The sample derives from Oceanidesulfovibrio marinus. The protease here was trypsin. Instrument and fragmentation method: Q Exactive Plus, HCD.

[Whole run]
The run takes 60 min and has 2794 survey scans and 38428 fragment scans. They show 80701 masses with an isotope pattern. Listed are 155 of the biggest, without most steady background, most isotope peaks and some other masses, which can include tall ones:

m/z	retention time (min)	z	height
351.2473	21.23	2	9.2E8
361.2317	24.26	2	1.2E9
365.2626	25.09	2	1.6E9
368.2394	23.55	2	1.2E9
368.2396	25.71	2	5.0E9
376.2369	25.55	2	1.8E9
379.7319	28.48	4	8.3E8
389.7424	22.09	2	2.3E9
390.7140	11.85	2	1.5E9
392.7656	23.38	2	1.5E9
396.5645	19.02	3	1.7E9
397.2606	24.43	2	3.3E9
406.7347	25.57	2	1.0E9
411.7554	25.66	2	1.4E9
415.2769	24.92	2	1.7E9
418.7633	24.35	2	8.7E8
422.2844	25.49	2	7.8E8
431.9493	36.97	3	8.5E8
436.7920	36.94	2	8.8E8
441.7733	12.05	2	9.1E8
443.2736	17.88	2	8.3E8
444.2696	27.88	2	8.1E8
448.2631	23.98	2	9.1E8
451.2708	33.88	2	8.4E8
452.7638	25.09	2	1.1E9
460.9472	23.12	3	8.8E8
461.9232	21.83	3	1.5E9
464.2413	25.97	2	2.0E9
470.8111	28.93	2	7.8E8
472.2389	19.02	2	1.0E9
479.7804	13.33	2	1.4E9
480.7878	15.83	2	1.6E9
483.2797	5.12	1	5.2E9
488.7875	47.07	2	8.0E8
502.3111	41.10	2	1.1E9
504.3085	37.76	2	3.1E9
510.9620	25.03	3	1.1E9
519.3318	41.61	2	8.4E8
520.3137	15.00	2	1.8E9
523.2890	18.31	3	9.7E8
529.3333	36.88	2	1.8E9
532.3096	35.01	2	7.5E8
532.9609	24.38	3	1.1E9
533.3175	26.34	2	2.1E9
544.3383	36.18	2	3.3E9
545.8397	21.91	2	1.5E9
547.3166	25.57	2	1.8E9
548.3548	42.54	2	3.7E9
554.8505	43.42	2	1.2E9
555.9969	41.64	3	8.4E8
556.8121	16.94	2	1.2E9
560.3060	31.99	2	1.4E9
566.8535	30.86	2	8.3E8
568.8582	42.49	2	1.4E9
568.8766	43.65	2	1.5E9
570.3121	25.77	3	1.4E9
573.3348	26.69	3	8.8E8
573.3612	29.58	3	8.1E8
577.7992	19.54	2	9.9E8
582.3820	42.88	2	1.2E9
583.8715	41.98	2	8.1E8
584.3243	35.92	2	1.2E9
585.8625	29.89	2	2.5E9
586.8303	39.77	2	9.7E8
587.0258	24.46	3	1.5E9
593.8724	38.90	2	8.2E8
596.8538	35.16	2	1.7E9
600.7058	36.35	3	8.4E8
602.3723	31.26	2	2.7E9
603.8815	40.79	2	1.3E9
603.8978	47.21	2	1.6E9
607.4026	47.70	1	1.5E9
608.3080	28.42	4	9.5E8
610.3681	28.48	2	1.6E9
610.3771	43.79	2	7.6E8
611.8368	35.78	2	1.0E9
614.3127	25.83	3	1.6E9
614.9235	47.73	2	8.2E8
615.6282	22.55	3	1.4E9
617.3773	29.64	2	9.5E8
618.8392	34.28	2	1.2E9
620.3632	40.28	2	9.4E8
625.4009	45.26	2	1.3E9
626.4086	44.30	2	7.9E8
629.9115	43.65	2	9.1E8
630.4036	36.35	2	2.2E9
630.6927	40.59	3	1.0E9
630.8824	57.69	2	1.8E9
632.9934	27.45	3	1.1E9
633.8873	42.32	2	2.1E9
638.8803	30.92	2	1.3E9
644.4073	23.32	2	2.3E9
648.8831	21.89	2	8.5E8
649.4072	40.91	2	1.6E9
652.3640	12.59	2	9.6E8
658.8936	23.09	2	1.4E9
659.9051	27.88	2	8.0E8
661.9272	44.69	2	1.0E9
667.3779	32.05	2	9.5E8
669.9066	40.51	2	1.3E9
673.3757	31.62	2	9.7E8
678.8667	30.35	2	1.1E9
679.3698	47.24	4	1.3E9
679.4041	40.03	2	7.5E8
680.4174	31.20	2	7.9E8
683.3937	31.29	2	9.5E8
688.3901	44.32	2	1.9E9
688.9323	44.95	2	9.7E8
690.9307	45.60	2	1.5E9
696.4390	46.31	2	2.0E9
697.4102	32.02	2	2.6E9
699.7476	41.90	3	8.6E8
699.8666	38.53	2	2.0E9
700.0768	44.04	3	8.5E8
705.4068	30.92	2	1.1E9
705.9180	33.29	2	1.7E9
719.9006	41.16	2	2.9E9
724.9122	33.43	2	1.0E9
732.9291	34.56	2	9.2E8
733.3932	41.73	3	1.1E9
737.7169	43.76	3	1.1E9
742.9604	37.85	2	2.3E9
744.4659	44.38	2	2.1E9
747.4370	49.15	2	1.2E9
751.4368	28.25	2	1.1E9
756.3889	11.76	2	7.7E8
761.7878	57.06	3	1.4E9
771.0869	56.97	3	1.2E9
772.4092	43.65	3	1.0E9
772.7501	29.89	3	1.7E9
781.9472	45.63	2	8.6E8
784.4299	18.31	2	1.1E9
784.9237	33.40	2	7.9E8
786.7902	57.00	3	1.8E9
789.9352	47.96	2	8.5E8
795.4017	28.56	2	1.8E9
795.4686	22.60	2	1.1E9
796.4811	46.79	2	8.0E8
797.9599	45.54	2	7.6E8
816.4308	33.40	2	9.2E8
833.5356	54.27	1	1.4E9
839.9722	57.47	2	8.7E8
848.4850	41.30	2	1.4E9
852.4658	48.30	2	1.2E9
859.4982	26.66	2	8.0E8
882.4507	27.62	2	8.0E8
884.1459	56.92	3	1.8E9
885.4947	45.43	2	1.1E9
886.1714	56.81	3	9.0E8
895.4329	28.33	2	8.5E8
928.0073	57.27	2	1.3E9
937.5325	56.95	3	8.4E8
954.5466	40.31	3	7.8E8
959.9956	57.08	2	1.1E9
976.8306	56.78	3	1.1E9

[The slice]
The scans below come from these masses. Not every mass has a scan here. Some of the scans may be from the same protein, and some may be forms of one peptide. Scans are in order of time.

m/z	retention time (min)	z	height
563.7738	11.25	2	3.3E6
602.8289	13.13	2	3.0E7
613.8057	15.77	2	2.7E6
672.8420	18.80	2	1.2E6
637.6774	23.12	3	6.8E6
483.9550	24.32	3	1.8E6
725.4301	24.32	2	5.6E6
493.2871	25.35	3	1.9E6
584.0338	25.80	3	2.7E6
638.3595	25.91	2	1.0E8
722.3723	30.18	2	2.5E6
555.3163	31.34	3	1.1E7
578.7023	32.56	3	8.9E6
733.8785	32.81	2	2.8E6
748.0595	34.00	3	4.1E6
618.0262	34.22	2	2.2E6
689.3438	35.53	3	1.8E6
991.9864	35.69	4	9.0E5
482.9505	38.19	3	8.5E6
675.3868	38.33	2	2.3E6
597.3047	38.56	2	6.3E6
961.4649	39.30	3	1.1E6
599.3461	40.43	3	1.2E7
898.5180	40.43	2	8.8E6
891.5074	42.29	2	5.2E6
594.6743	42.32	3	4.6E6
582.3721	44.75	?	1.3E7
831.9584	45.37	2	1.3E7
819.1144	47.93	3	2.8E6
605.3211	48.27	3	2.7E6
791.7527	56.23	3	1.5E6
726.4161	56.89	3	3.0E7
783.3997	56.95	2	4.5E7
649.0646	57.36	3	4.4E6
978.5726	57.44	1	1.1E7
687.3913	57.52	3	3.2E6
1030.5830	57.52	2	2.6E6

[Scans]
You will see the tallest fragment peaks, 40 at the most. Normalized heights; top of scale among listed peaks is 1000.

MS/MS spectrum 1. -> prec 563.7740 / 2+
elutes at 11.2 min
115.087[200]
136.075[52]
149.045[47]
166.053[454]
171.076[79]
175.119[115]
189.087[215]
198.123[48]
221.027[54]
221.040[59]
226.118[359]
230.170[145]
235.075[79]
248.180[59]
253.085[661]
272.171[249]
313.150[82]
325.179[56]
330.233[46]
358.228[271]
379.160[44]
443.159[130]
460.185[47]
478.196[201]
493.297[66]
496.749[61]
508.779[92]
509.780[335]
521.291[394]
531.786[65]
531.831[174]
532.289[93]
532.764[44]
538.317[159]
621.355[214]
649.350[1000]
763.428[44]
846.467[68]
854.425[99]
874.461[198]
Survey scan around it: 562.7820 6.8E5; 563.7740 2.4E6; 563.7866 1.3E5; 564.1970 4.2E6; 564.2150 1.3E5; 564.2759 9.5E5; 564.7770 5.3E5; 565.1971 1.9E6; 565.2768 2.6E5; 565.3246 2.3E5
Assigned peaks: 166.05 y1 +M(ox), 253.09 y2 +S, 478.20 y4 +PQ, 358.23 b1 +(tmt)-Q, 521.29 b2 +Y, 649.35 b3 +Q, 874.46 b5 +PQ, 189.09 y2-64, 235.08 y2-18, 460.19 y4-18, 330.23 a1, 493.30 a2, 621.36 a3, 846.47 a5, 198.12 internal-QP-28, 226.12 internal-QP, 313.15 internal-PQS, 136.08 Imm-Y, 230.17 cleaved tag
Assignment: (tmt)-QYQPQSM(ox)
P(correct): 0.98
Other contenders: n/a

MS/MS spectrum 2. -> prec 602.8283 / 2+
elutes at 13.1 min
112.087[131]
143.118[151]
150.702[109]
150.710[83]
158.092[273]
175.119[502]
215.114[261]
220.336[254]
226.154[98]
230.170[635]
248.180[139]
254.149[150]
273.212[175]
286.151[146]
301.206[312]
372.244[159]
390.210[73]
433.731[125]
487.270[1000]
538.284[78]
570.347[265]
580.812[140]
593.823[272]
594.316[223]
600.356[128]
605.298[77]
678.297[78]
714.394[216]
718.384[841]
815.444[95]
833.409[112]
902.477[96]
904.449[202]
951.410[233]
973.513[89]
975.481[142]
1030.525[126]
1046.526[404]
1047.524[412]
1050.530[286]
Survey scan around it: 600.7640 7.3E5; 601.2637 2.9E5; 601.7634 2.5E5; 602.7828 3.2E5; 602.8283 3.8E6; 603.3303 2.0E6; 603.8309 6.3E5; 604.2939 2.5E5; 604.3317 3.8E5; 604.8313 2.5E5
Assigned peaks: 175.12 y1 +R, 390.21 y4 +SAG, 605.30 y6 +NT, 718.38 y7 +L, 833.41 y8 +D, 904.45 y9 +A, 301.21 b1 +(tmt)-A, 372.24 b2 +A, 487.27 b3 +D, 600.36 b4 +L, 714.39 b5 +N, 815.44 b6 +T, 902.48 b7 +S, 973.51 b8 +A, 158.09 y1-17, 215.11 y2-17, 286.15 y3-17, 273.21 a1, 593.82 parent-18^2, 594.32 parent-17^2, 112.09 Imm-R-17, 230.17 cleaved tag
Assignment: (tmt)-AADLNTSAGR
P(correct): 0.99
Other contenders: n/a

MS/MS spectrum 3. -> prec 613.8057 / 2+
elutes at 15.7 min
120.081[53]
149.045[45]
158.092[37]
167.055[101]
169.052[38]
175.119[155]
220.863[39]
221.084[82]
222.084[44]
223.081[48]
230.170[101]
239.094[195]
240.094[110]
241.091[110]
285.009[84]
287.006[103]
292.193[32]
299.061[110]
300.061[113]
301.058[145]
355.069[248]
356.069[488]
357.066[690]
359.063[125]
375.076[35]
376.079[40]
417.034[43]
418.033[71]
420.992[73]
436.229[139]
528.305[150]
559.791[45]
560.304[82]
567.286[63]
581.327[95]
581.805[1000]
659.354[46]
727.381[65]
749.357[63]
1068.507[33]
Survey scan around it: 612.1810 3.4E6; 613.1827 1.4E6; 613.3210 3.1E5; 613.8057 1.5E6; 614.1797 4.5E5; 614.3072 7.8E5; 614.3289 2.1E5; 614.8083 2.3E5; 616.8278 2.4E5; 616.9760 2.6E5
Assigned peaks: 175.12 y1 +R, 436.23 y3 +NF, 749.36 y6 +PTD, 158.09 y1-17, 727.38 b5-64, 581.81 parent-64^2, 120.08 Imm-F, 230.17 cleaved tag
Assignment: (tmt)-M(ox)TPTDNFR
P(correct): 0.90
Other contenders: n/a

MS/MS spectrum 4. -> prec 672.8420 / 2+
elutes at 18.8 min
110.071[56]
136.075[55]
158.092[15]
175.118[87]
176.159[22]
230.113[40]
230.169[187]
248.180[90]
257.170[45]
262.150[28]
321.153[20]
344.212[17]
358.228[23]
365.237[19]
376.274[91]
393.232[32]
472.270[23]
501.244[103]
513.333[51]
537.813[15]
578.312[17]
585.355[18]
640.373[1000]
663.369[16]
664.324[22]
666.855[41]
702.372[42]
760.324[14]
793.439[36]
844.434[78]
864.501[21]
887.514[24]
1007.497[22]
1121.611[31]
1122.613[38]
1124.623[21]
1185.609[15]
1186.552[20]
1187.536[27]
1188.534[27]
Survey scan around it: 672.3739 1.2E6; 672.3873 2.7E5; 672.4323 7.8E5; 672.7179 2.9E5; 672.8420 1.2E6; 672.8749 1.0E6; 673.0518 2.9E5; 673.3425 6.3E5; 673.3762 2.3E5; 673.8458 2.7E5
Assigned peaks: 175.12 y1 +R, 501.24 y3 +YY, 760.32 y6 +SGD, 344.21 b1 +(tmt)-N, 472.27 b2 +Q, 585.36 b3 +L, 844.43 b6 +SGD, 1007.50 b7 +Y, 158.09 y1-17, 321.15 y2-17, 664.32 parent-17^2, 136.08 Imm-Y, 230.17 cleaved tag
Assignment: (tmt)-NQLSGDYYR
P(correct): 0.99
Other contenders: n/a

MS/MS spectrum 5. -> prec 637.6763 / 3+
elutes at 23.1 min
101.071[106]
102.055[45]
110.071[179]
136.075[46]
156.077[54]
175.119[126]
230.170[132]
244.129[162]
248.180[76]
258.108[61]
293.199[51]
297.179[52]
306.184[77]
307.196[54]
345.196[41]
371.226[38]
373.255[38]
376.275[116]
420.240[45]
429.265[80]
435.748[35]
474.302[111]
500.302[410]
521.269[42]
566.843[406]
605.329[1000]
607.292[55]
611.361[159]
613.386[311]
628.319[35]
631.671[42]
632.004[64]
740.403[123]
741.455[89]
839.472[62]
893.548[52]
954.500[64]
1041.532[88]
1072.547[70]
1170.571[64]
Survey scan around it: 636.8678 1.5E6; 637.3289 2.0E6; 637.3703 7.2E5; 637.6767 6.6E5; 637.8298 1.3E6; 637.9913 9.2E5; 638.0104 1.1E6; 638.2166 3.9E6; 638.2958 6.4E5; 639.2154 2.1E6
Assigned peaks: 175.12 y1 +R, 373.26 y3 +VV, 474.30 y4 +T, 611.36 y5 +H, 306.18 y5^2, 740.40 y6 +E, 839.47 y7 +V, 420.24 y7^2, 954.50 y8 +D, 1041.53 y9 +S, 521.27 y9^2, 1170.57 y10 +E, 429.27 b2 +(tmt)-AQ, 500.30 b3 +A, 613.39 b4 +I, 1072.55 b8, 297.18 y5-18^2, 631.67 parent-18^3, 632.00 parent-17^3, 258.11 internal-QE, 101.07 Imm-Q, 102.06 Imm-E, 110.07 Imm-H, 230.17 cleaved tag
Assignment: (tmt)-AQAIQESDVEHTVVR
P(correct): 0.99
Other contenders: n/a

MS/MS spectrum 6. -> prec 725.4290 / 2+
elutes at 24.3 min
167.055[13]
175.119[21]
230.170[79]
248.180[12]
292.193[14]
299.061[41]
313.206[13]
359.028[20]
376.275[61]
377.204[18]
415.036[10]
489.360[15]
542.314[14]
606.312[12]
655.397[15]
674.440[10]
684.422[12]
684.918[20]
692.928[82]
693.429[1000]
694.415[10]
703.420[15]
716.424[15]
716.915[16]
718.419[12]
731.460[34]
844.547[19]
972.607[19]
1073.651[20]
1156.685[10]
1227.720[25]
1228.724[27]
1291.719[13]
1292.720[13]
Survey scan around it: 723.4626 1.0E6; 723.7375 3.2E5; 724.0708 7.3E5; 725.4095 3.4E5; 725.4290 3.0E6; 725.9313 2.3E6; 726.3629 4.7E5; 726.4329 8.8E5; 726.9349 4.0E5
Assigned peaks: 376.28 y1 +K(tmt), 489.36 y2 +I, 674.44 y4 +GQ, 731.46 y5 +G, 844.55 y6 +L, 972.61 y7 +Q, 1073.65 y8 +T, 377.20 b1 +(tmt)-M(ox), 606.31 b3 +TQ, 542.31 b3-64, 655.40 b4-64, 693.43 parent-64^2, 716.42 parent-18^2, 716.92 parent-17^2, 230.17 cleaved tag
Assignment: (tmt)-M(ox)TQLGGQIK(tmt)
P(correct): 0.90
Other contenders: n/a

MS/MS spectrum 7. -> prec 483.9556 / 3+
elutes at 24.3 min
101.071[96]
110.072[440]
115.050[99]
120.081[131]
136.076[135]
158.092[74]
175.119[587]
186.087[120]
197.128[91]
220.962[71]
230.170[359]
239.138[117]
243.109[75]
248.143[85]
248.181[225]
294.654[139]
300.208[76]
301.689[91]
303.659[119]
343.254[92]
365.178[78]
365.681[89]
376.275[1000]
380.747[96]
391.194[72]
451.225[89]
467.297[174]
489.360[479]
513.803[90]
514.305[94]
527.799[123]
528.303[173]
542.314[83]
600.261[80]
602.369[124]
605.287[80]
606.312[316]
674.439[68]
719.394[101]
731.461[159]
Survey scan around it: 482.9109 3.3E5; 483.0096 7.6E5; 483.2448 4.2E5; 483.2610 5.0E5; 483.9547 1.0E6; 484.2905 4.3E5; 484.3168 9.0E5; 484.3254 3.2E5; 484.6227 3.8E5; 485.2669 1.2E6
The same neutral mass as scan 6, at another charge and at about the same time. Shared peaks include scan 6's b3, y1, y2, y4 and y5.
Assigned peaks: 376.28 y1 +K(tmt), 489.36 y2 +I, 674.44 y4 +GQ, 731.46 y5 +G, 606.31 b3 +(tmt)-M(ox)TQ, 719.39 b4 +L, 542.31 b3-64, 243.11 internal-GGQ, 101.07 Imm-Q, 230.17 cleaved tag
Assignment: (tmt)-M(ox)TQLGGQIK(tmt)
P(correct): 0.99
Other contenders: n/a

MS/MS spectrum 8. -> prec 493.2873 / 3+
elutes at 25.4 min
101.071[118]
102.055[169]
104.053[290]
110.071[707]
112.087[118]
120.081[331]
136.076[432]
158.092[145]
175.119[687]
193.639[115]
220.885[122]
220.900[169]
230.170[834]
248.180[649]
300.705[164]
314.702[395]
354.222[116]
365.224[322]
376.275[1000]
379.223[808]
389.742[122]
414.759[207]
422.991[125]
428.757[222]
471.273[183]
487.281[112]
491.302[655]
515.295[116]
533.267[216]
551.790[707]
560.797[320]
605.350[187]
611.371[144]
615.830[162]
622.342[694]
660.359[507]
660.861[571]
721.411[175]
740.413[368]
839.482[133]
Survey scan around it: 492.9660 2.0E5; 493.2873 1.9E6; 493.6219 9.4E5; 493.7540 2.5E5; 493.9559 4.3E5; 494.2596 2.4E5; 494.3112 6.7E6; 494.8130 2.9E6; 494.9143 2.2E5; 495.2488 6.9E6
Assigned peaks: 376.28 y1 +K(tmt), 491.30 y2 +D, 622.34 y3 +M, 721.41 y4 +V, 193.64 b1^2 +(tmt)-R, 314.70 b3^2 +IE, 379.22 b4^2 +E, 428.76 b5^2 +V, 551.79 b7^2 +MD, 611.37 b3-17, 740.41 b4-17, 839.48 b5-17, 487.28 parent-18^3, 102.06 Imm-E, 104.05 Imm-M, 112.09 Imm-R-17, 230.17 cleaved tag
Assignment: (tmt)-RIEEVMDK(tmt)
P(correct): 0.99
Other contenders: n/a

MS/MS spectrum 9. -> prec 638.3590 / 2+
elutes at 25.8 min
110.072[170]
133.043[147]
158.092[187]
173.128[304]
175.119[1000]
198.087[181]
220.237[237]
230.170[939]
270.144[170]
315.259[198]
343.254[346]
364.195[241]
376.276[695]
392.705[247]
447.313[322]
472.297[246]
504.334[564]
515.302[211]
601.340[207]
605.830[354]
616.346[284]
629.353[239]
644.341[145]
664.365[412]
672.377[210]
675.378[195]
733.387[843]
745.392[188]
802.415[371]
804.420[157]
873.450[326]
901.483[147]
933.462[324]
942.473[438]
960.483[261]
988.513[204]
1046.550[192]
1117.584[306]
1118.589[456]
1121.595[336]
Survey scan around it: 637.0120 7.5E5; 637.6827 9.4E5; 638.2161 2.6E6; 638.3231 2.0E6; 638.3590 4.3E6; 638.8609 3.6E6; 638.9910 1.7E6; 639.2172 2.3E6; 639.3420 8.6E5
Assigned peaks: 175.12 y1 +R, 675.38 y6, 804.42 y7 +E, 933.46 y8 +E, 343.25 b1 +(tmt)-L, 472.30 b2 +E, 601.34 b3 +E, 672.38 b4 +A, 901.48 b6 +TQ, 988.51 b7 +S, 158.09 y1-17, 315.26 a1, 629.35 parent-18^2, 230.17 cleaved tag
Assignment: (tmt)-LEEATQSLR
P(correct): 0.99
Other contenders: n/a

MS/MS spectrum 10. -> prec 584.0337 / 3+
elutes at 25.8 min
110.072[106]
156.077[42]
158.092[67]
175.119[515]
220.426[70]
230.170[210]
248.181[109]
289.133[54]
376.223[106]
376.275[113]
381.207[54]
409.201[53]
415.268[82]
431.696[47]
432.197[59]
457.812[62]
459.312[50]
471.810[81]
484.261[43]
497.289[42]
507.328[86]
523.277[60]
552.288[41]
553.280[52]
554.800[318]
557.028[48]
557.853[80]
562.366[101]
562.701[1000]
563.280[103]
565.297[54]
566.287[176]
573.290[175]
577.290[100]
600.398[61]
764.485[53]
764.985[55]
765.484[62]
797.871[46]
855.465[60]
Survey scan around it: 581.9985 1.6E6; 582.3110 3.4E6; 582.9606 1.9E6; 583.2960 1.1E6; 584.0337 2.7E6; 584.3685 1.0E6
Assigned peaks: 376.28 y1 +K(tmt), 415.27 b3^2 +(tmt)-K(tmt)NQ, 471.81 b4^2 +L, 507.33 b5^2 +A, 557.85 b6^2 +T, 459.31 y2-64, 562.70 parent-64^3, 230.17 cleaved tag
Assignment: (tmt)-K(tmt)NQLATIM(ox)K(tmt)
P(correct): 0.90
Other contenders: n/a

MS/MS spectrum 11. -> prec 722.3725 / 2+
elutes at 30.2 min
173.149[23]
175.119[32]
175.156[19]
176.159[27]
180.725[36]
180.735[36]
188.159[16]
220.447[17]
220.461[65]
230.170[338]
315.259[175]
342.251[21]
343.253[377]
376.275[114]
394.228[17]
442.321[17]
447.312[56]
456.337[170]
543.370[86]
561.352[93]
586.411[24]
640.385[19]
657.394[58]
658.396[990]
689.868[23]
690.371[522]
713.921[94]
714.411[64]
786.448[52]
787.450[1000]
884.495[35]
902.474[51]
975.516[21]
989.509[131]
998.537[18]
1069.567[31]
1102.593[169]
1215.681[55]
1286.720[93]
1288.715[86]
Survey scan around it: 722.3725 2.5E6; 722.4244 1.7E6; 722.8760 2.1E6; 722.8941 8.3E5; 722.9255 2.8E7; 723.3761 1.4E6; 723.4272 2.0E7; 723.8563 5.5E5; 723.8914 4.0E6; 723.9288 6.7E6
Assigned peaks: 175.12 y1 +R, 343.25 b1 +(tmt)-L, 442.32 b2 +V, 543.37 b3 +T, 658.40 b4 +D, 975.52 b7 +TSE, 640.39 b4-18, 315.26 a1, 690.37 parent-64^2, 230.17 cleaved tag
Assignment: (tmt)-LVTDTSEFM(ox)R
P(correct): 0.99
Other contenders: n/a

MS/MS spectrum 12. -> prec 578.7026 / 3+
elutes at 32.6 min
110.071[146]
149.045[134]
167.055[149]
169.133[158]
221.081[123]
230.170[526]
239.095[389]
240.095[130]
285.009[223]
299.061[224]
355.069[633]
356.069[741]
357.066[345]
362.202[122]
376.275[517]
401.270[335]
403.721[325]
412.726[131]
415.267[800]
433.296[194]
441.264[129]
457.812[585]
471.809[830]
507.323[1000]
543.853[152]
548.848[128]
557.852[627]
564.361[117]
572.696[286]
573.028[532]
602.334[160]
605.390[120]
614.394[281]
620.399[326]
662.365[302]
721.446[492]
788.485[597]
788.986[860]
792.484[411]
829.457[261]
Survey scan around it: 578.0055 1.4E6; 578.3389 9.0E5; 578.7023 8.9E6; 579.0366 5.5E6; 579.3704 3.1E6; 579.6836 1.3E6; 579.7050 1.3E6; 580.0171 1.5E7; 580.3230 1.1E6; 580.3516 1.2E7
Relative to scan 10, the neutral mass is about 15.99 Da lighter. The peaks in common include that scan's b3^2, b4^2, b6^2 and y1.
Assigned peaks: 376.28 y1 +K(tmt), 620.40 y3 +IM, 721.45 y4 +T, 792.48 y5 +A, 415.27 b3^2 +(tmt)-K(tmt)NQ, 471.81 b4^2 +L, 557.85 b6^2 +AT, 614.39 b7^2 +I, 548.85 b6-18^2, 605.39 b7-18^2, 572.70 parent-18^3, 573.03 parent-17^3, 230.17 cleaved tag
Assignment: (tmt)-K(tmt)NQLATIMK(tmt)
P(correct): 0.99
Other contenders: n/a

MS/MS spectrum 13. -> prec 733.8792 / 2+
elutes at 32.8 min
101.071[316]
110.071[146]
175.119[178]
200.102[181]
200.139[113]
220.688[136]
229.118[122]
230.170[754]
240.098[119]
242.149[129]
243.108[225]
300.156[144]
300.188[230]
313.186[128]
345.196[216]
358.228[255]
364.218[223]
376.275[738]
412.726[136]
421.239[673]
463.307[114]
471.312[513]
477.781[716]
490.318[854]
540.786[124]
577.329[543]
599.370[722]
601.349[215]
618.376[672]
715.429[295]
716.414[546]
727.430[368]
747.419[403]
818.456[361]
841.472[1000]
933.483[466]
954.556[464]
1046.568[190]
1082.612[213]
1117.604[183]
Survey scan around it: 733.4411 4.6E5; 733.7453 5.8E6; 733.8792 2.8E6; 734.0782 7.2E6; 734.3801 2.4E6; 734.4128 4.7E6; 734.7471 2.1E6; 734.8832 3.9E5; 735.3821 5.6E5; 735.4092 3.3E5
Assigned peaks: 175.12 y1 +R, 345.20 b1 +(tmt)-D, 230.17 cleaved tag
Assignment: (tmt)-DIWTSPEYAR
P(correct): 0.60
Other contenders: n/a
Looks chimeric with: (tmt)-QLQQNIQALDAEQNK(tmt), 3+, precursor 733.74. Ions: 376.28 y1, 471.31 b2, 490.32 y2, 599.37 b3, 618.38 y3, 727.43 b4, 747.42 y4, 818.46 y5, 841.47 b5, 933.48 y6, 954.56 b6, 1046.57 y7, 1082.61 b7, 1117.60 y8

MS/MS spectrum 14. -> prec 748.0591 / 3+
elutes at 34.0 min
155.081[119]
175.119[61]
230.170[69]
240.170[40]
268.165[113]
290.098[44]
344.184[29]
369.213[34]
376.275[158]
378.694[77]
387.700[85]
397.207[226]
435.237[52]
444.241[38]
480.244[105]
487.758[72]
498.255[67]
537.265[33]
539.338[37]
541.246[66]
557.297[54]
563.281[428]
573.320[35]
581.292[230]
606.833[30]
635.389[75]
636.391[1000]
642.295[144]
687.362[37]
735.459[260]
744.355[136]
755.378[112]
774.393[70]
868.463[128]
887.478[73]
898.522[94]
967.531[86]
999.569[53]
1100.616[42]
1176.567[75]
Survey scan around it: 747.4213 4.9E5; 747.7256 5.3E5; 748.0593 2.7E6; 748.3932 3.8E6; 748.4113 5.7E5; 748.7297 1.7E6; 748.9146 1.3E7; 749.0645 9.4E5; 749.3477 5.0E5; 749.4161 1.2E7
Assigned peaks: 175.12 y1 +R, 541.25 y5, 642.30 y6 +T, 755.38 y7 +I, 868.46 y8 +L, 967.53 y9 +V, 573.32 b3 +(tmt)-SQQ, 687.36 b4 +N, 774.39 b5 +S, 887.48 b6 +L, 1176.57 b9 +SSD, 230.17 cleaved tag
Assignment: (tmt)-SQQNSLSSDVVLITGHGDR
P(correct): 0.99
Other contenders: n/a

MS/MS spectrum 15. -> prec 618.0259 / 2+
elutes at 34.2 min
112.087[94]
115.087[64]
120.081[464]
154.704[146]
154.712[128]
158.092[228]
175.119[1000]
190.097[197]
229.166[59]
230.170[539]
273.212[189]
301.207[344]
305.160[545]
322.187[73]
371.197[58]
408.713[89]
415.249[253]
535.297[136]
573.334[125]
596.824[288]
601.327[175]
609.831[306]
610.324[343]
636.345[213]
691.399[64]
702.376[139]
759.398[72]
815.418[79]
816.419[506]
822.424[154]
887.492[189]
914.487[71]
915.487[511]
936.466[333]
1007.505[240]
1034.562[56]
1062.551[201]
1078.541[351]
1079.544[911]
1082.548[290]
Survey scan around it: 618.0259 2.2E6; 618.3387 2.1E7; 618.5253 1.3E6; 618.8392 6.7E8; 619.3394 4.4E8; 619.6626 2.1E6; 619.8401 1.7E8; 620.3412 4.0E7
Assigned peaks: nothing assigned
Assignment: unassigned

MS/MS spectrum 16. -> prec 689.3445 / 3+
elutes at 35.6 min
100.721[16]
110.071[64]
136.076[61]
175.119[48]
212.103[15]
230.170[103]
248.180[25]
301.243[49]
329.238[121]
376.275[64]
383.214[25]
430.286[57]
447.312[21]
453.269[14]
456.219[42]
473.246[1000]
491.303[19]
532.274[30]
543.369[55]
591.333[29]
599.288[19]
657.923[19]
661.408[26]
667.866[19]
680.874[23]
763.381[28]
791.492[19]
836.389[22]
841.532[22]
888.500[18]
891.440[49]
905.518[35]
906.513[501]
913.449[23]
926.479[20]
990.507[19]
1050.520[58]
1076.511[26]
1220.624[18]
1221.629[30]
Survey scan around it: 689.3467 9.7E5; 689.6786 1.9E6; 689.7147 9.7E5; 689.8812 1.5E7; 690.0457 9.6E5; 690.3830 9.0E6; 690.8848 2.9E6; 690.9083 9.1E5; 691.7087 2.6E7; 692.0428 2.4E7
Assigned peaks: 175.12 y1 +R, 383.21 y3 +HA, 599.29 y5 +TD, 913.45 y8 +SNL, 1076.51 y9 +Y, 591.33 b3 +(tmt)-DFV, 763.38 b5 +GD, 891.44 b6 +Q, 990.51 b7 +V, 110.07 Imm-H, 136.08 Imm-Y, 230.17 cleaved tag
Assignment: (tmt)-DFVGDQVYSNLTDHAR
P(correct): 0.90
Other contenders: n/a
Looks chimeric with: (tmt)-VTIFTDPNSR, 2+, precursor 689.88. Ions: 430.29 b2, 473.25 y4, 543.37 b3, 836.39 y7, 906.51 b6, 1050.52 y9

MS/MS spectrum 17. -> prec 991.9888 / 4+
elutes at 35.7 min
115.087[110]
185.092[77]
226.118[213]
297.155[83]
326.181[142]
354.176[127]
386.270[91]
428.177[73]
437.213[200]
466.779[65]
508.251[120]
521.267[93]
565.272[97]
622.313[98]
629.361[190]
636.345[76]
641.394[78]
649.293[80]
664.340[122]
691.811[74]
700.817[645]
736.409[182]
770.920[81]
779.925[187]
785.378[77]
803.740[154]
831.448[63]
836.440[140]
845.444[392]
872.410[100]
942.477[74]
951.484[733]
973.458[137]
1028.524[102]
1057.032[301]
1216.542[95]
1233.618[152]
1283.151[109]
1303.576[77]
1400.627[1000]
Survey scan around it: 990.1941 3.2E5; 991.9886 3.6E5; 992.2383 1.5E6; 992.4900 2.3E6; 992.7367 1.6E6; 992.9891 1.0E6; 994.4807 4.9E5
Assigned peaks: 521.27 y5, 622.31 y6 +T, 785.38 y7 +Y, 872.41 y8 +S, 973.46 y9 +T, 1216.54 y12 +GGE, 1303.58 y13 +S, 1400.63 y14 +P, 700.82 y14^2, 386.27 b1 +(tmt)-R, 641.39 b4 +PGT, 466.78 b7^2 +PPP, 629.36 b10^2 +PID, 736.41 b12^2 +VD, 779.93 b13^2 +S, 845.44 b14^2 +M, 951.48 b16^2 +PD, 1028.52 b18^2 +PG, 1057.03 b19^2 +G, 1233.62 b23^2, 1283.15 b24^2 +V, 691.81 y14-18^2, 770.92 b13-18^2, 836.44 b14-18^2, 942.48 b16-18^2, 185.09 internal-PS, 226.12 internal-PQ, 297.16 internal-PQA, 354.18 internal-GPQA, 428.18 internal-PSGGE, 437.21 internal-PGGPQ, 508.25 internal-PGGPQA
Assignment: (tmt)-RPGTPPPPIDVDSMPDPGGPQAGVPSGGETSYTGTTSR
P(correct): 0.99
Other contenders: n/a

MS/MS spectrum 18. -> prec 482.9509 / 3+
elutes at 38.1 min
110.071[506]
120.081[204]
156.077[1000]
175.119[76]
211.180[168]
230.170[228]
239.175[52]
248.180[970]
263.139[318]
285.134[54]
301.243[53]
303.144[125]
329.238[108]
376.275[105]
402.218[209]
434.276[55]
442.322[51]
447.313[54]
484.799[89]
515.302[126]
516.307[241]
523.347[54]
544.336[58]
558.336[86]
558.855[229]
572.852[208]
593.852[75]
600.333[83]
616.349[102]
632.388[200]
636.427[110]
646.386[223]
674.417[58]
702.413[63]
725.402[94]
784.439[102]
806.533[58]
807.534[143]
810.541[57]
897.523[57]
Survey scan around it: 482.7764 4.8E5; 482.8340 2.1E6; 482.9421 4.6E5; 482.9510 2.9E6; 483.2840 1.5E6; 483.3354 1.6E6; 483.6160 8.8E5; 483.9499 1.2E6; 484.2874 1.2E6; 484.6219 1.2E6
Assigned peaks: 175.12 y1 +R, 230.17 cleaved tag
Assignment: (tmt)-RMVAIAMRNR
P(correct): 0.20
Other contenders: (tmt)-ILM(ox)EVRGDIR (prob. 0.15)

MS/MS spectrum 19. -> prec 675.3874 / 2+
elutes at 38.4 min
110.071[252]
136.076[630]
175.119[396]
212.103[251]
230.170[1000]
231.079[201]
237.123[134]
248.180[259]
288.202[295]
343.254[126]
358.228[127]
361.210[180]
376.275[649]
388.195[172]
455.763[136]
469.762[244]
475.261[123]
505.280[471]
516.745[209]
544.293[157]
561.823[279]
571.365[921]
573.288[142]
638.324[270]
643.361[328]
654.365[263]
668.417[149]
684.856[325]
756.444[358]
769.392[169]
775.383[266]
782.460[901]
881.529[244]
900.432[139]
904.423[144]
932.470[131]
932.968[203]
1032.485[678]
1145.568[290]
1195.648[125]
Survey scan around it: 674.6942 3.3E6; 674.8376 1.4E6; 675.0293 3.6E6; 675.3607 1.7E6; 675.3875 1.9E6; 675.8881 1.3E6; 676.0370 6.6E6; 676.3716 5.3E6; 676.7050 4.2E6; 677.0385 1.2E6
Assigned peaks: 376.28 y1 +K(tmt), 361.21 b1 +(tmt)-M, 230.17 cleaved tag
Assignment: (tmt)-MWLAENK(tmt)
P(correct): 0.90
Other contenders: n/a
Looks chimeric with: (tmt)-ILDPNVLGAEHYQTAR, 3+, precursor 676.04. Ions: 175.12 y1, 475.26 y4, 571.37 b3, 638.32 y5, 668.42 b4, 775.38 y6, 782.46 b5, 881.53 b6, 904.42 y7, 1032.49 y9, 1145.57 y10

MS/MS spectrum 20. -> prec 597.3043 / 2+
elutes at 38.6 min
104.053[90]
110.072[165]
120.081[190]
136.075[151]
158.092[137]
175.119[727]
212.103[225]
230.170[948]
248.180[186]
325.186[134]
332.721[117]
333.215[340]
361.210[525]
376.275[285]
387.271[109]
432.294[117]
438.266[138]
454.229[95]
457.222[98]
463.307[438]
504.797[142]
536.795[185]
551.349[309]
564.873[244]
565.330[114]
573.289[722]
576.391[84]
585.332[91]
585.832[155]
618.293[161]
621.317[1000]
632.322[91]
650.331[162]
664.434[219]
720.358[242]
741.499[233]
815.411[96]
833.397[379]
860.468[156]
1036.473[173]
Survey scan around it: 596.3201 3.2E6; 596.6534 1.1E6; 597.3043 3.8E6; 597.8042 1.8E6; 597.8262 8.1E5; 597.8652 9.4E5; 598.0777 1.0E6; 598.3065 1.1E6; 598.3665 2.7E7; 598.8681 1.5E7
Assigned peaks: 175.12 y1 +R, 621.32 y5, 833.40 y7 +PD, 361.21 b1 +(tmt)-M, 573.29 b3 +PD, 720.36 b4 +F, 158.09 y1-17, 457.22 y4-17, 333.22 a1, 104.05 Imm-M, 120.08 Imm-F, 230.17 cleaved tag
Assignment: (tmt)-MPDFPMAR
P(correct): 0.95
Other contenders: n/a

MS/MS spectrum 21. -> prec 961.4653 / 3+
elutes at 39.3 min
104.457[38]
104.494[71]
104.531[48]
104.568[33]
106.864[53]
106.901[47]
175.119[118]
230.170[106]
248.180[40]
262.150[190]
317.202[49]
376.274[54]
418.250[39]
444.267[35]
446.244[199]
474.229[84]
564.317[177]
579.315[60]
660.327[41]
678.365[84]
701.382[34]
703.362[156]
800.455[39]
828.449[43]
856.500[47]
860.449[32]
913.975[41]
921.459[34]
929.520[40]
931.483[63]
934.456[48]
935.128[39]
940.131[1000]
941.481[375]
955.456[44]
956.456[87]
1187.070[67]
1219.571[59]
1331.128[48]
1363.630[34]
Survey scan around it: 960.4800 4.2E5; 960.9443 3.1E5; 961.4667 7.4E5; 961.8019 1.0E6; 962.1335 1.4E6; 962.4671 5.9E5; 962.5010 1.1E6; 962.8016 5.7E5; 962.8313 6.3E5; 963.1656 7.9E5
Assigned peaks: 175.12 y1 +R, 856.50 y8, 564.32 y10^2 +RD, 703.36 y12^2 +YD, 317.20 b1 +(tmt)-S, 446.24 b2 +E, 828.45 b5 +PWV, 1219.57 b19^2, 418.25 a2, 800.46 a5, 940.13 parent-64^3, 955.46 parent-18^3, 230.17 cleaved tag
Assignment: (tmt)-SEPWVM(ox)AVC(cam)GDYDRDVVVNAAQR
P(correct): 0.90
Other contenders: n/a

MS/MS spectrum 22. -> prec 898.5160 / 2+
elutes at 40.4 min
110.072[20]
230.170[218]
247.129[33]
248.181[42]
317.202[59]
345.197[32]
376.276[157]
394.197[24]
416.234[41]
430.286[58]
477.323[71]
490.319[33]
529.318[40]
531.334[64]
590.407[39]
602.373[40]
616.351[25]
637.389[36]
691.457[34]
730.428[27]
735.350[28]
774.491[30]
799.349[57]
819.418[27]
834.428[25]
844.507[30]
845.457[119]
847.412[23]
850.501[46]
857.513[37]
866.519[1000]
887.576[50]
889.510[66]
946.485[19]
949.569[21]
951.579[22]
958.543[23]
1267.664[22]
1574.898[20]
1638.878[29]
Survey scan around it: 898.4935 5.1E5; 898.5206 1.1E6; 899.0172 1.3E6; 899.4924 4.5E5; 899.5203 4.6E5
Assigned peaks: 376.28 y1 +K(tmt), 477.32 y2 +T, 590.41 y3 +L, 691.46 y4 +T, 951.58 y6 +LM(ox), 317.20 b1 +(tmt)-S, 430.29 b2 +L, 531.33 b3 +T, 602.37 b4 +A, 730.43 b5 +Q, 845.46 b6 +D, 958.54 b7 +L, 774.49 y5-64, 887.58 y6-64, 866.52 parent-64^2, 889.51 parent-18^2, 230.17 cleaved tag
Assignment: (tmt)-SLTAQDLM(ox)TLTK(tmt)
P(correct): 0.99
Other contenders: n/a

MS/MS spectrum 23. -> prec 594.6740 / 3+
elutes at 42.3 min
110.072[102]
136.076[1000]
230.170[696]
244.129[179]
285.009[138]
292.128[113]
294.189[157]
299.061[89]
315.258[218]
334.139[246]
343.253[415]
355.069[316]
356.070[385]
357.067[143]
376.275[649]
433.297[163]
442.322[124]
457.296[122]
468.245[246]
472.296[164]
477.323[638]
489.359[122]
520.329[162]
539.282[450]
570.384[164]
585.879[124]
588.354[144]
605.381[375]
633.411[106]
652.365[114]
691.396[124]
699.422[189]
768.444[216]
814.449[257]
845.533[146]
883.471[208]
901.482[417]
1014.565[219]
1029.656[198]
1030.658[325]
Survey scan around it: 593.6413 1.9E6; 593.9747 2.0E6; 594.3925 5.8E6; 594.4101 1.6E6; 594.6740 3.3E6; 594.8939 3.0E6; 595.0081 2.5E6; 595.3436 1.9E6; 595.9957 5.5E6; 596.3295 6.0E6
Assigned peaks: 376.28 y1 +K(tmt), 477.32 y2 +T, 605.38 y3 +Q, 768.44 y4 +Y, 343.25 b1 +(tmt)-L, 457.30 b2 +N, 570.38 b3 +L, 699.42 b4 +E, 814.45 b5 +D, 901.48 b6 +S, 1014.57 b7 +L, 588.35 y3-17, 294.19 y3-18^2, 883.47 b6-18, 315.26 a1, 292.13 internal-YQ, 136.08 Imm-Y, 230.17 cleaved tag
Assignment: (tmt)-LNLEDSLYQTK(tmt)
P(correct): 0.99
Other contenders: n/a

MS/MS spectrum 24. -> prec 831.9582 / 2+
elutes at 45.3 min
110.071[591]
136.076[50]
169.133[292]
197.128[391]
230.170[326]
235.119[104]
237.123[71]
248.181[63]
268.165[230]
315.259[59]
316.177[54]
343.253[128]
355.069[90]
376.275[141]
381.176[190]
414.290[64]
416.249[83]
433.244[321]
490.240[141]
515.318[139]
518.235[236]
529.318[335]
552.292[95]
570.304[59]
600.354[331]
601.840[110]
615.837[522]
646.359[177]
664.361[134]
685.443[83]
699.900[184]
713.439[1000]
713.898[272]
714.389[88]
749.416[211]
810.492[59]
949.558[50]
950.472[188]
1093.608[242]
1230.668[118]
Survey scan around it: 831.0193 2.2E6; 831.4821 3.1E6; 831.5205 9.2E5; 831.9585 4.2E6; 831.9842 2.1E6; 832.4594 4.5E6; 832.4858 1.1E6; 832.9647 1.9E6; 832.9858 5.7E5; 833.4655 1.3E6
Assigned peaks: 237.12 y2 +AF, 433.24 y4 +PV, 570.30 y5 +H, 950.47 y9, 343.25 b1 +(tmt)-L, 414.29 b2 +A, 529.32 b3 +D, 600.35 b4 +A, 713.44 b5 +L, 810.49 b6 +P, 1093.61 b9 +PGE, 1230.67 b10 +H, 615.84 b10^2, 664.36 b11^2 +P, 713.90 b12^2 +V, 749.42 b13^2 +A, 315.26 a1, 685.44 a5, 169.13 internal-PV-28, 197.13 internal-PV, 235.12 internal-HP, 268.17 internal-PVA, 381.18 internal-PPGE, 518.24 internal-PPGEH, 110.07 Imm-H, 230.17 cleaved tag
Assignment: (tmt)-LADALPPGEHPVAF
P(correct): 0.99
Other contenders: n/a

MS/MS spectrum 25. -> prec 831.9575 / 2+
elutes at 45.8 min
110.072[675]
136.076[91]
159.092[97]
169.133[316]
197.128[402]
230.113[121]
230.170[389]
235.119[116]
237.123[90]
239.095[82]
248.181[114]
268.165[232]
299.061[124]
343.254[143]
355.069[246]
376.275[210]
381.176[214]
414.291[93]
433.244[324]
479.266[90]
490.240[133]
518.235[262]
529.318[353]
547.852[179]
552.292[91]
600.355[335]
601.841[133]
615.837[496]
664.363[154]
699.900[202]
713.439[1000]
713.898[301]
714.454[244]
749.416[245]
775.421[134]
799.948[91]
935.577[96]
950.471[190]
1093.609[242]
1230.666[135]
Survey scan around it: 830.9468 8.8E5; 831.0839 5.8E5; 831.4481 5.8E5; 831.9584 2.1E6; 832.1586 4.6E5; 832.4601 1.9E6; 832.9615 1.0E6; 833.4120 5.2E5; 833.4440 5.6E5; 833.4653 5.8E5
The same precursor as scan 24. The peaks in common include scan 24's b10, b10^2, b11^2, b12^2, b13^2, y2, y4 and y9.
Assigned peaks: 237.12 y2 +AF, 433.24 y4 +PV, 950.47 y9, 343.25 b1 +(tmt)-L, 414.29 b2 +A, 529.32 b3 +D, 600.36 b4 +A, 713.44 b5 +L, 1093.61 b9, 1230.67 b10 +H, 615.84 b10^2, 664.36 b11^2 +P, 713.90 b12^2 +V, 749.42 b13^2 +A, 169.13 internal-PV-28, 197.13 internal-PV, 235.12 internal-HP, 268.17 internal-PVA, 381.18 internal-PPGE, 518.24 internal-PPGEH, 110.07 Imm-H, 230.17 cleaved tag
Assignment: (tmt)-LADALPPGEHPVAF
P(correct): 0.99
Other contenders: n/a

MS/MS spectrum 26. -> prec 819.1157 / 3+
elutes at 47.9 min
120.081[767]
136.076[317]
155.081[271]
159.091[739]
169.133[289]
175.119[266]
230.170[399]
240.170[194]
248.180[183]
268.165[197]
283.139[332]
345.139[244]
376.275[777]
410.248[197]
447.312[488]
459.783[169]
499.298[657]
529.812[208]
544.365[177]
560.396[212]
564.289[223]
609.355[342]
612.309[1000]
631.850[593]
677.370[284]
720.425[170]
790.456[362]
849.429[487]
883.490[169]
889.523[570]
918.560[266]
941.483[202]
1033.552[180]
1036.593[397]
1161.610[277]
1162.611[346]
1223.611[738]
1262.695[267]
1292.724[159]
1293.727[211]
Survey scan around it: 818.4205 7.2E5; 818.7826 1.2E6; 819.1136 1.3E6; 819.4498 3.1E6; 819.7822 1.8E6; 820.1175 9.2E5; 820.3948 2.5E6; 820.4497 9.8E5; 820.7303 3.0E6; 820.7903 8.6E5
Assigned peaks: 175.12 y1 +R, 499.30 y5, 941.48 y9, 1223.61 y12 +PGQ, 612.31 y12^2, 564.29 b5, 677.37 b6 +L, 790.46 b7 +L, 889.52 b8 +V, 1036.59 b9 +F, 155.08 internal-PG, 268.17 internal-PGL, 283.14 internal-PGQ, 120.08 Imm-F
Assignment: NQAHLLLVFPVPGQAQQDGPGLR
P(correct): 0.90
Other contenders: n/a

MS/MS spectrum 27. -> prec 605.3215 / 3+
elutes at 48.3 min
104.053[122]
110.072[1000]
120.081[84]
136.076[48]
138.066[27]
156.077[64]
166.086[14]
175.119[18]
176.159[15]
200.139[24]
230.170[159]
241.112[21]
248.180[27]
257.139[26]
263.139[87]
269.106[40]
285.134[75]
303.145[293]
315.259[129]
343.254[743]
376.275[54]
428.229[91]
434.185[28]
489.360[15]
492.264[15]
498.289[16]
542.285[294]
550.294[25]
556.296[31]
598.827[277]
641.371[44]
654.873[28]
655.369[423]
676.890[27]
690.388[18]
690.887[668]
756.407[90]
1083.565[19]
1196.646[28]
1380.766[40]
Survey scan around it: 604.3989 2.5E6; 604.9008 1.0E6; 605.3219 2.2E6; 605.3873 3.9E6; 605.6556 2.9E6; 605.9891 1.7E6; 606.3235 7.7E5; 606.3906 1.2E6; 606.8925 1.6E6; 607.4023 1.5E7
Assigned peaks: 166.09 y1 +F, 303.15 y2 +H, 434.19 y3 +M, 428.23 b5^2, 1083.57 b7 +ID, 542.29 b7^2, 1196.65 b8 +L, 598.83 b8^2, 655.37 b9^2 +L, 1380.77 b10 +A, 690.89 b10^2, 756.41 b11^2 +M, 285.13 y2-18, 498.29 b2-17, 241.11 internal-MH-28, 269.11 internal-MH, 104.05 Imm-M, 110.07 Imm-H, 120.08 Imm-F, 230.17 cleaved tag
Assignment: (tmt)-ERPQDIDLLAMHF
P(correct): 0.99
Other contenders: n/a

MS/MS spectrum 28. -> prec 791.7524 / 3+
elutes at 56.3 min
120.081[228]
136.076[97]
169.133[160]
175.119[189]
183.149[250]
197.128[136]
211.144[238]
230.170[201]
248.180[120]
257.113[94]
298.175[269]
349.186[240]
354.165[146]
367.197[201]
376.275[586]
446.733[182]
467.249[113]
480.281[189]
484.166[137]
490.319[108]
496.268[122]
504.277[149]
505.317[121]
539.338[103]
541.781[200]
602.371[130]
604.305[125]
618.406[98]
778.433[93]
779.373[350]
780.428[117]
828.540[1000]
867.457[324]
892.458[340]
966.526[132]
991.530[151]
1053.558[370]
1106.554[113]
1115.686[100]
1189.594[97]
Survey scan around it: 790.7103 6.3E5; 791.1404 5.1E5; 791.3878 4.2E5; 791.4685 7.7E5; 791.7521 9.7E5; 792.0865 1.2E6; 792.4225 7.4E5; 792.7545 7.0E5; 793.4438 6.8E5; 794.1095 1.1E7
Assigned peaks: 175.12 y1 +R, 504.28 y4 +SLE, 780.43 y6 +YL, 867.46 y7 +S, 966.53 y8 +V, 1053.56 y9 +S, 779.37 b4, 892.46 b5 +L, 991.53 b6 +V, 1106.55 b7 +D, 1189.59 b8-18, 136.08 Imm-Y, 230.17 cleaved tag
Assignment: (tmt)-YEEQLVDTISVSYLSLER
P(correct): 0.99
Other contenders: n/a

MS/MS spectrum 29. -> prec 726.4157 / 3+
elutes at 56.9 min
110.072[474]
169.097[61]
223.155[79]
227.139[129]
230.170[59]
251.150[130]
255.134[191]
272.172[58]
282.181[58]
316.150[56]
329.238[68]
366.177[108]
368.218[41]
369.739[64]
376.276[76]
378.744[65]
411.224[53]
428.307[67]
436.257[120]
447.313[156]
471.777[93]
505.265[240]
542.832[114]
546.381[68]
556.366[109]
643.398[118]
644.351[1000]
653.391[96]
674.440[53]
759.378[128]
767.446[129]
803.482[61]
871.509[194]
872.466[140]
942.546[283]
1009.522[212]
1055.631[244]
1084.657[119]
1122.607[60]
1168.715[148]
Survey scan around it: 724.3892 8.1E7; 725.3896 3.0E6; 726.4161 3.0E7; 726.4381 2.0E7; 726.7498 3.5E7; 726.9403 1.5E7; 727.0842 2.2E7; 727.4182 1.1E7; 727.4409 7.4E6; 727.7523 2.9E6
Assigned peaks: 272.17 y2 +PR, 644.35 y5 +PQF, 759.38 y6 +D, 872.47 y7 +L, 1009.52 y8 +H, 505.27 y8^2, 1122.61 y9 +I, 329.24 b1 +(tmt)-V, 428.31 b2 +V, 556.37 b3 +Q, 643.40 b4 +S, 871.51 b6 +ID, 942.55 b7 +A, 1055.63 b8 +L, 1168.72 b9 +I, 653.39 b10^2 +H, 767.45 b12^2 +LD, 223.16 internal-IH-28, 251.15 internal-IH, 316.15 internal-SID, 366.18 internal-HLD, 110.07 Imm-H, 230.17 cleaved tag
Assignment: (tmt)-VVQSIDALIHLDPQFPR
P(correct): 0.99
Other contenders: n/a

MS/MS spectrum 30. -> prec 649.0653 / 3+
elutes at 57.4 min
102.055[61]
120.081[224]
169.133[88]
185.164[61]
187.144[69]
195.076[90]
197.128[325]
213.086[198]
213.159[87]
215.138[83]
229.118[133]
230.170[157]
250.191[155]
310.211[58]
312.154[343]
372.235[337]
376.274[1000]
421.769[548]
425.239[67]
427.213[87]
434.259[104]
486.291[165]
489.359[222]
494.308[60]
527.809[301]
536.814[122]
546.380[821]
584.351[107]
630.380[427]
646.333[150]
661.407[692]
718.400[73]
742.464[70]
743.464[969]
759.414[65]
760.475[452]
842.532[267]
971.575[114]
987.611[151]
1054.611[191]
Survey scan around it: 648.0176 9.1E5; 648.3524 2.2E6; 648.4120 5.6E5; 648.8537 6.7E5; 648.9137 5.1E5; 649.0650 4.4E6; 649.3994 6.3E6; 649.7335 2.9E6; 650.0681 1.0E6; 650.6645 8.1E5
Assigned peaks: 376.27 y1 +K(tmt), 489.36 y2 +I, 546.38 y3 +G, 661.41 y4 +N(deam), 760.48 y5 +V, 434.26 b2 +(tmt)-GF, 630.38 b4 +PV, 743.46 b5 +L, 842.53 b6 +V, 971.58 b7 +E, 1054.61 b8-18, 169.13 internal-PV-28, 185.16 internal-VL-28, 187.14 internal-TL-28, 197.13 internal-PV, 213.16 internal-VL, 215.14 internal-TL, 229.12 internal-VE, 310.21 internal-PVL, 102.06 Imm-E, 120.08 Imm-F, 230.17 cleaved tag
Assignment: (tmt)-GFPVLVETLVN(deam)GIK(tmt)
P(correct): 0.99
Other contenders: n/a

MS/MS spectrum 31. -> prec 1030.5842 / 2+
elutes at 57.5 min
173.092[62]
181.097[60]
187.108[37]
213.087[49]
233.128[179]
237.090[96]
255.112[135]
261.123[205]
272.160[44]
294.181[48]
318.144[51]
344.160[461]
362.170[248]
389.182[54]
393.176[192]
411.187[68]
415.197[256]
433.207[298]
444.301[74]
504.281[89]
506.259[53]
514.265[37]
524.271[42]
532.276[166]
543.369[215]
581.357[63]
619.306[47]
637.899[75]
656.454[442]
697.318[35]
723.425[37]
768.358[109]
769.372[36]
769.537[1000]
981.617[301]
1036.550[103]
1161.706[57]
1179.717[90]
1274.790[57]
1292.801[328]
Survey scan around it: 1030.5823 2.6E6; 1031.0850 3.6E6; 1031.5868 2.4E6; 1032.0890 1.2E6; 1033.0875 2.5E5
Assigned peaks: 237.09 y2 +SM, 768.36 y7, 444.30 b2 +(tmt)-TL, 543.37 b3 +V, 656.45 b4 +L, 769.54 b5 +L, 981.62 b7 +PD, 1179.72 b9 +PT, 1292.80 b10 +L, 318.14 y3-18, 389.18 y4-18, 1161.71 b9-18, 1274.79 b10-18, 173.09 internal-TA, 187.11 internal-VS, 213.09 internal-PD, 233.13 internal-PY-28, 261.12 internal-PY, 272.16 internal-TAV, 344.16 internal-PYT-18, 362.17 internal-PYT, 411.19 internal-PDPT, 433.21 internal-PYTA, 524.27 internal-PDPTL, 532.28 internal-PYTAV, 619.31 internal-PYTAVS
Assignment: (tmt)-TLVLLPDPTLPYTAVSM
P(correct): 0.99
Other contenders: n/a

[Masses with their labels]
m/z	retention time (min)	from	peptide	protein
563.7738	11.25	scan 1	(tmt)-QYQPQSM(ox)	Insulinase family protein (A0ABX6NDZ7)
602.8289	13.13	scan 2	(tmt)-AADLNTSAGR	Insulinase family protein (A0ABX6NDZ7)
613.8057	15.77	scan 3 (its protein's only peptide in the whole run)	(tmt)-M(ox)TPTDNFR	Aldehyde ferredoxin oxidoreductase (A0ABX6NFT8) (rests on one peptide)
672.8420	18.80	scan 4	(tmt)-NQLSGDYYR	Insulinase family protein (A0ABX6NDZ7)
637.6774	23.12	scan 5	(tmt)-AQAIQESDVEHTVVR	Insulinase family protein (A0ABX6NDZ7)
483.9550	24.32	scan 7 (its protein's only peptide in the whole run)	(tmt)-M(ox)TQLGGQIK(tmt)	Uncharacterized protein (A0A6P1ZCQ9) (rests on one peptide)
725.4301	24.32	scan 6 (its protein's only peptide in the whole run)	(tmt)-M(ox)TQLGGQIK(tmt)	Uncharacterized protein (A0A6P1ZCQ9) (rests on one peptide)
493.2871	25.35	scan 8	(tmt)-RIEEVMDK(tmt)	Radical SAM/SPASM family putative metalloenzyme maturase (A0ABX6NB10)
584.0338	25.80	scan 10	(tmt)-K(tmt)NQLATIM(ox)K(tmt)	Insulinase family protein (A0ABX6NDZ7)
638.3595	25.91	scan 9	(tmt)-LEEATQSLR	Sigma-54-dependent Fis family transcriptional regulator (A0A6P1ZF02)
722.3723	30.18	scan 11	(tmt)-LVTDTSEFM(ox)R	Serine/threonine protein kinase (A0A6P1ZDN5)
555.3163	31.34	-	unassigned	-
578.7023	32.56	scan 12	(tmt)-K(tmt)NQLATIMK(tmt)	Insulinase family protein (A0ABX6NDZ7)
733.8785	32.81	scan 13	(tmt)-DIWTSPEYAR (uncertain)	Radical SAM/SPASM family putative metalloenzyme maturase (A0ABX6NB10), if the peptide is right
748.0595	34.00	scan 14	(tmt)-SQQNSLSSDVVLITGHGDR	Sigma-54-dependent Fis family transcriptional regulator (A0A6P1ZF02)
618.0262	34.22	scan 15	unassigned	-
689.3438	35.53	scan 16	(tmt)-DFVGDQVYSNLTDHAR	Tim44-like domain-containing protein (A0A6P1ZL80)
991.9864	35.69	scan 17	(tmt)-RPGTPPPPIDVDSMPDPGGPQAGVPSGGETSYTGTTSR	Tim44-like domain-containing protein (A0A6P1ZL80)
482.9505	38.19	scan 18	(tmt)-RMVAIAMRNR (only a guess)	-
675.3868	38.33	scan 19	(tmt)-MWLAENK(tmt)	DKNYY family protein (A0ABX6NBP6)
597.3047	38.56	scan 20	(tmt)-MPDFPMAR	Serine/threonine protein kinase (A0A6P1ZDN5)
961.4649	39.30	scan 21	(tmt)-SEPWVM(ox)AVC(cam)GDYDRDVVVNAAQR	Insulinase family protein (A0ABX6NDZ7)
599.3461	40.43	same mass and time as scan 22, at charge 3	(tmt)-SLTAQDLM(ox)TLTK(tmt)	Insulinase family protein (A0ABX6NDZ7)
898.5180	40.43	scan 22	(tmt)-SLTAQDLM(ox)TLTK(tmt)	Insulinase family protein (A0ABX6NDZ7)
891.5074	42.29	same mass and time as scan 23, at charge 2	(tmt)-LNLEDSLYQTK(tmt)	Insulinase family protein (A0ABX6NDZ7)
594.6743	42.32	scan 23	(tmt)-LNLEDSLYQTK(tmt)	Insulinase family protein (A0ABX6NDZ7)
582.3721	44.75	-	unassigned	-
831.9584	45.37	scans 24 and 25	(tmt)-LADALPPGEHPVAF	Insulinase family protein (A0ABX6NDZ7)
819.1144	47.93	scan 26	NQAHLLLVFPVPGQAQQDGPGLR	Insulinase family protein (A0ABX6NDZ7)
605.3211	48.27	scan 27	(tmt)-ERPQDIDLLAMHF	Sigma-54-dependent Fis family transcriptional regulator (A0A6P1ZF02)
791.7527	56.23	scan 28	(tmt)-YEEQLVDTISVSYLSLER	Insulinase family protein (A0ABX6NDZ7)
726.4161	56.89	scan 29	(tmt)-VVQSIDALIHLDPQFPR	DKNYY family protein (A0ABX6NBP6)
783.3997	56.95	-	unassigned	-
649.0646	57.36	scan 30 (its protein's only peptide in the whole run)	(tmt)-GFPVLVETLVN(deam)GIK(tmt)	DUF1385 domain-containing protein (A0A6P1ZB33) (rests on one peptide)
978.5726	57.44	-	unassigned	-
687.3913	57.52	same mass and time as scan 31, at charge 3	(tmt)-TLVLLPDPTLPYTAVSM	Insulinase family protein (A0ABX6NDZ7)
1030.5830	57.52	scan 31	(tmt)-TLVLLPDPTLPYTAVSM	Insulinase family protein (A0ABX6NDZ7)

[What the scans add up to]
- Scans 1, 2, 4, 5, 10, 12, 21, 22, 23, 24, 25, 26, 28 and 31: 12 peptides of Insulinase family protein (E8L03_07705, A0ABX6NDZ7). These scans cover residues 25-39, 211-217, 315-332, 376-386, 508-524, 568-577, 617-625, 676-712, 731-753, 833-841 and 875-886 of its 901 residues.
- Scans 9, 14 and 27: 3 peptides of Sigma-54-dependent Fis family transcriptional regulator (DQK91_20225, A0A6P1ZF02). These scans cover residues 68-86, 138-146 and 340-352 of its 490 residues.
- Scans 11 and 20: 2 peptides of Serine/threonine protein kinase (DQK91_17590, A0A6P1ZDN5). These scans cover residues 13-20 and 24-33 of its 320 residues.
- Scans 16 and 17: 2 peptides of Tim44-like domain-containing protein (DQK91_01110, A0A6P1ZL80). These scans cover residues 154-191 and 228-243 of its 317 residues.
- Scans 19 and 29: 2 peptides of DKNYY family protein (E8L03_03295, A0ABX6NBP6). These scans cover residues 90-106 and 189-195 of its 315 residues.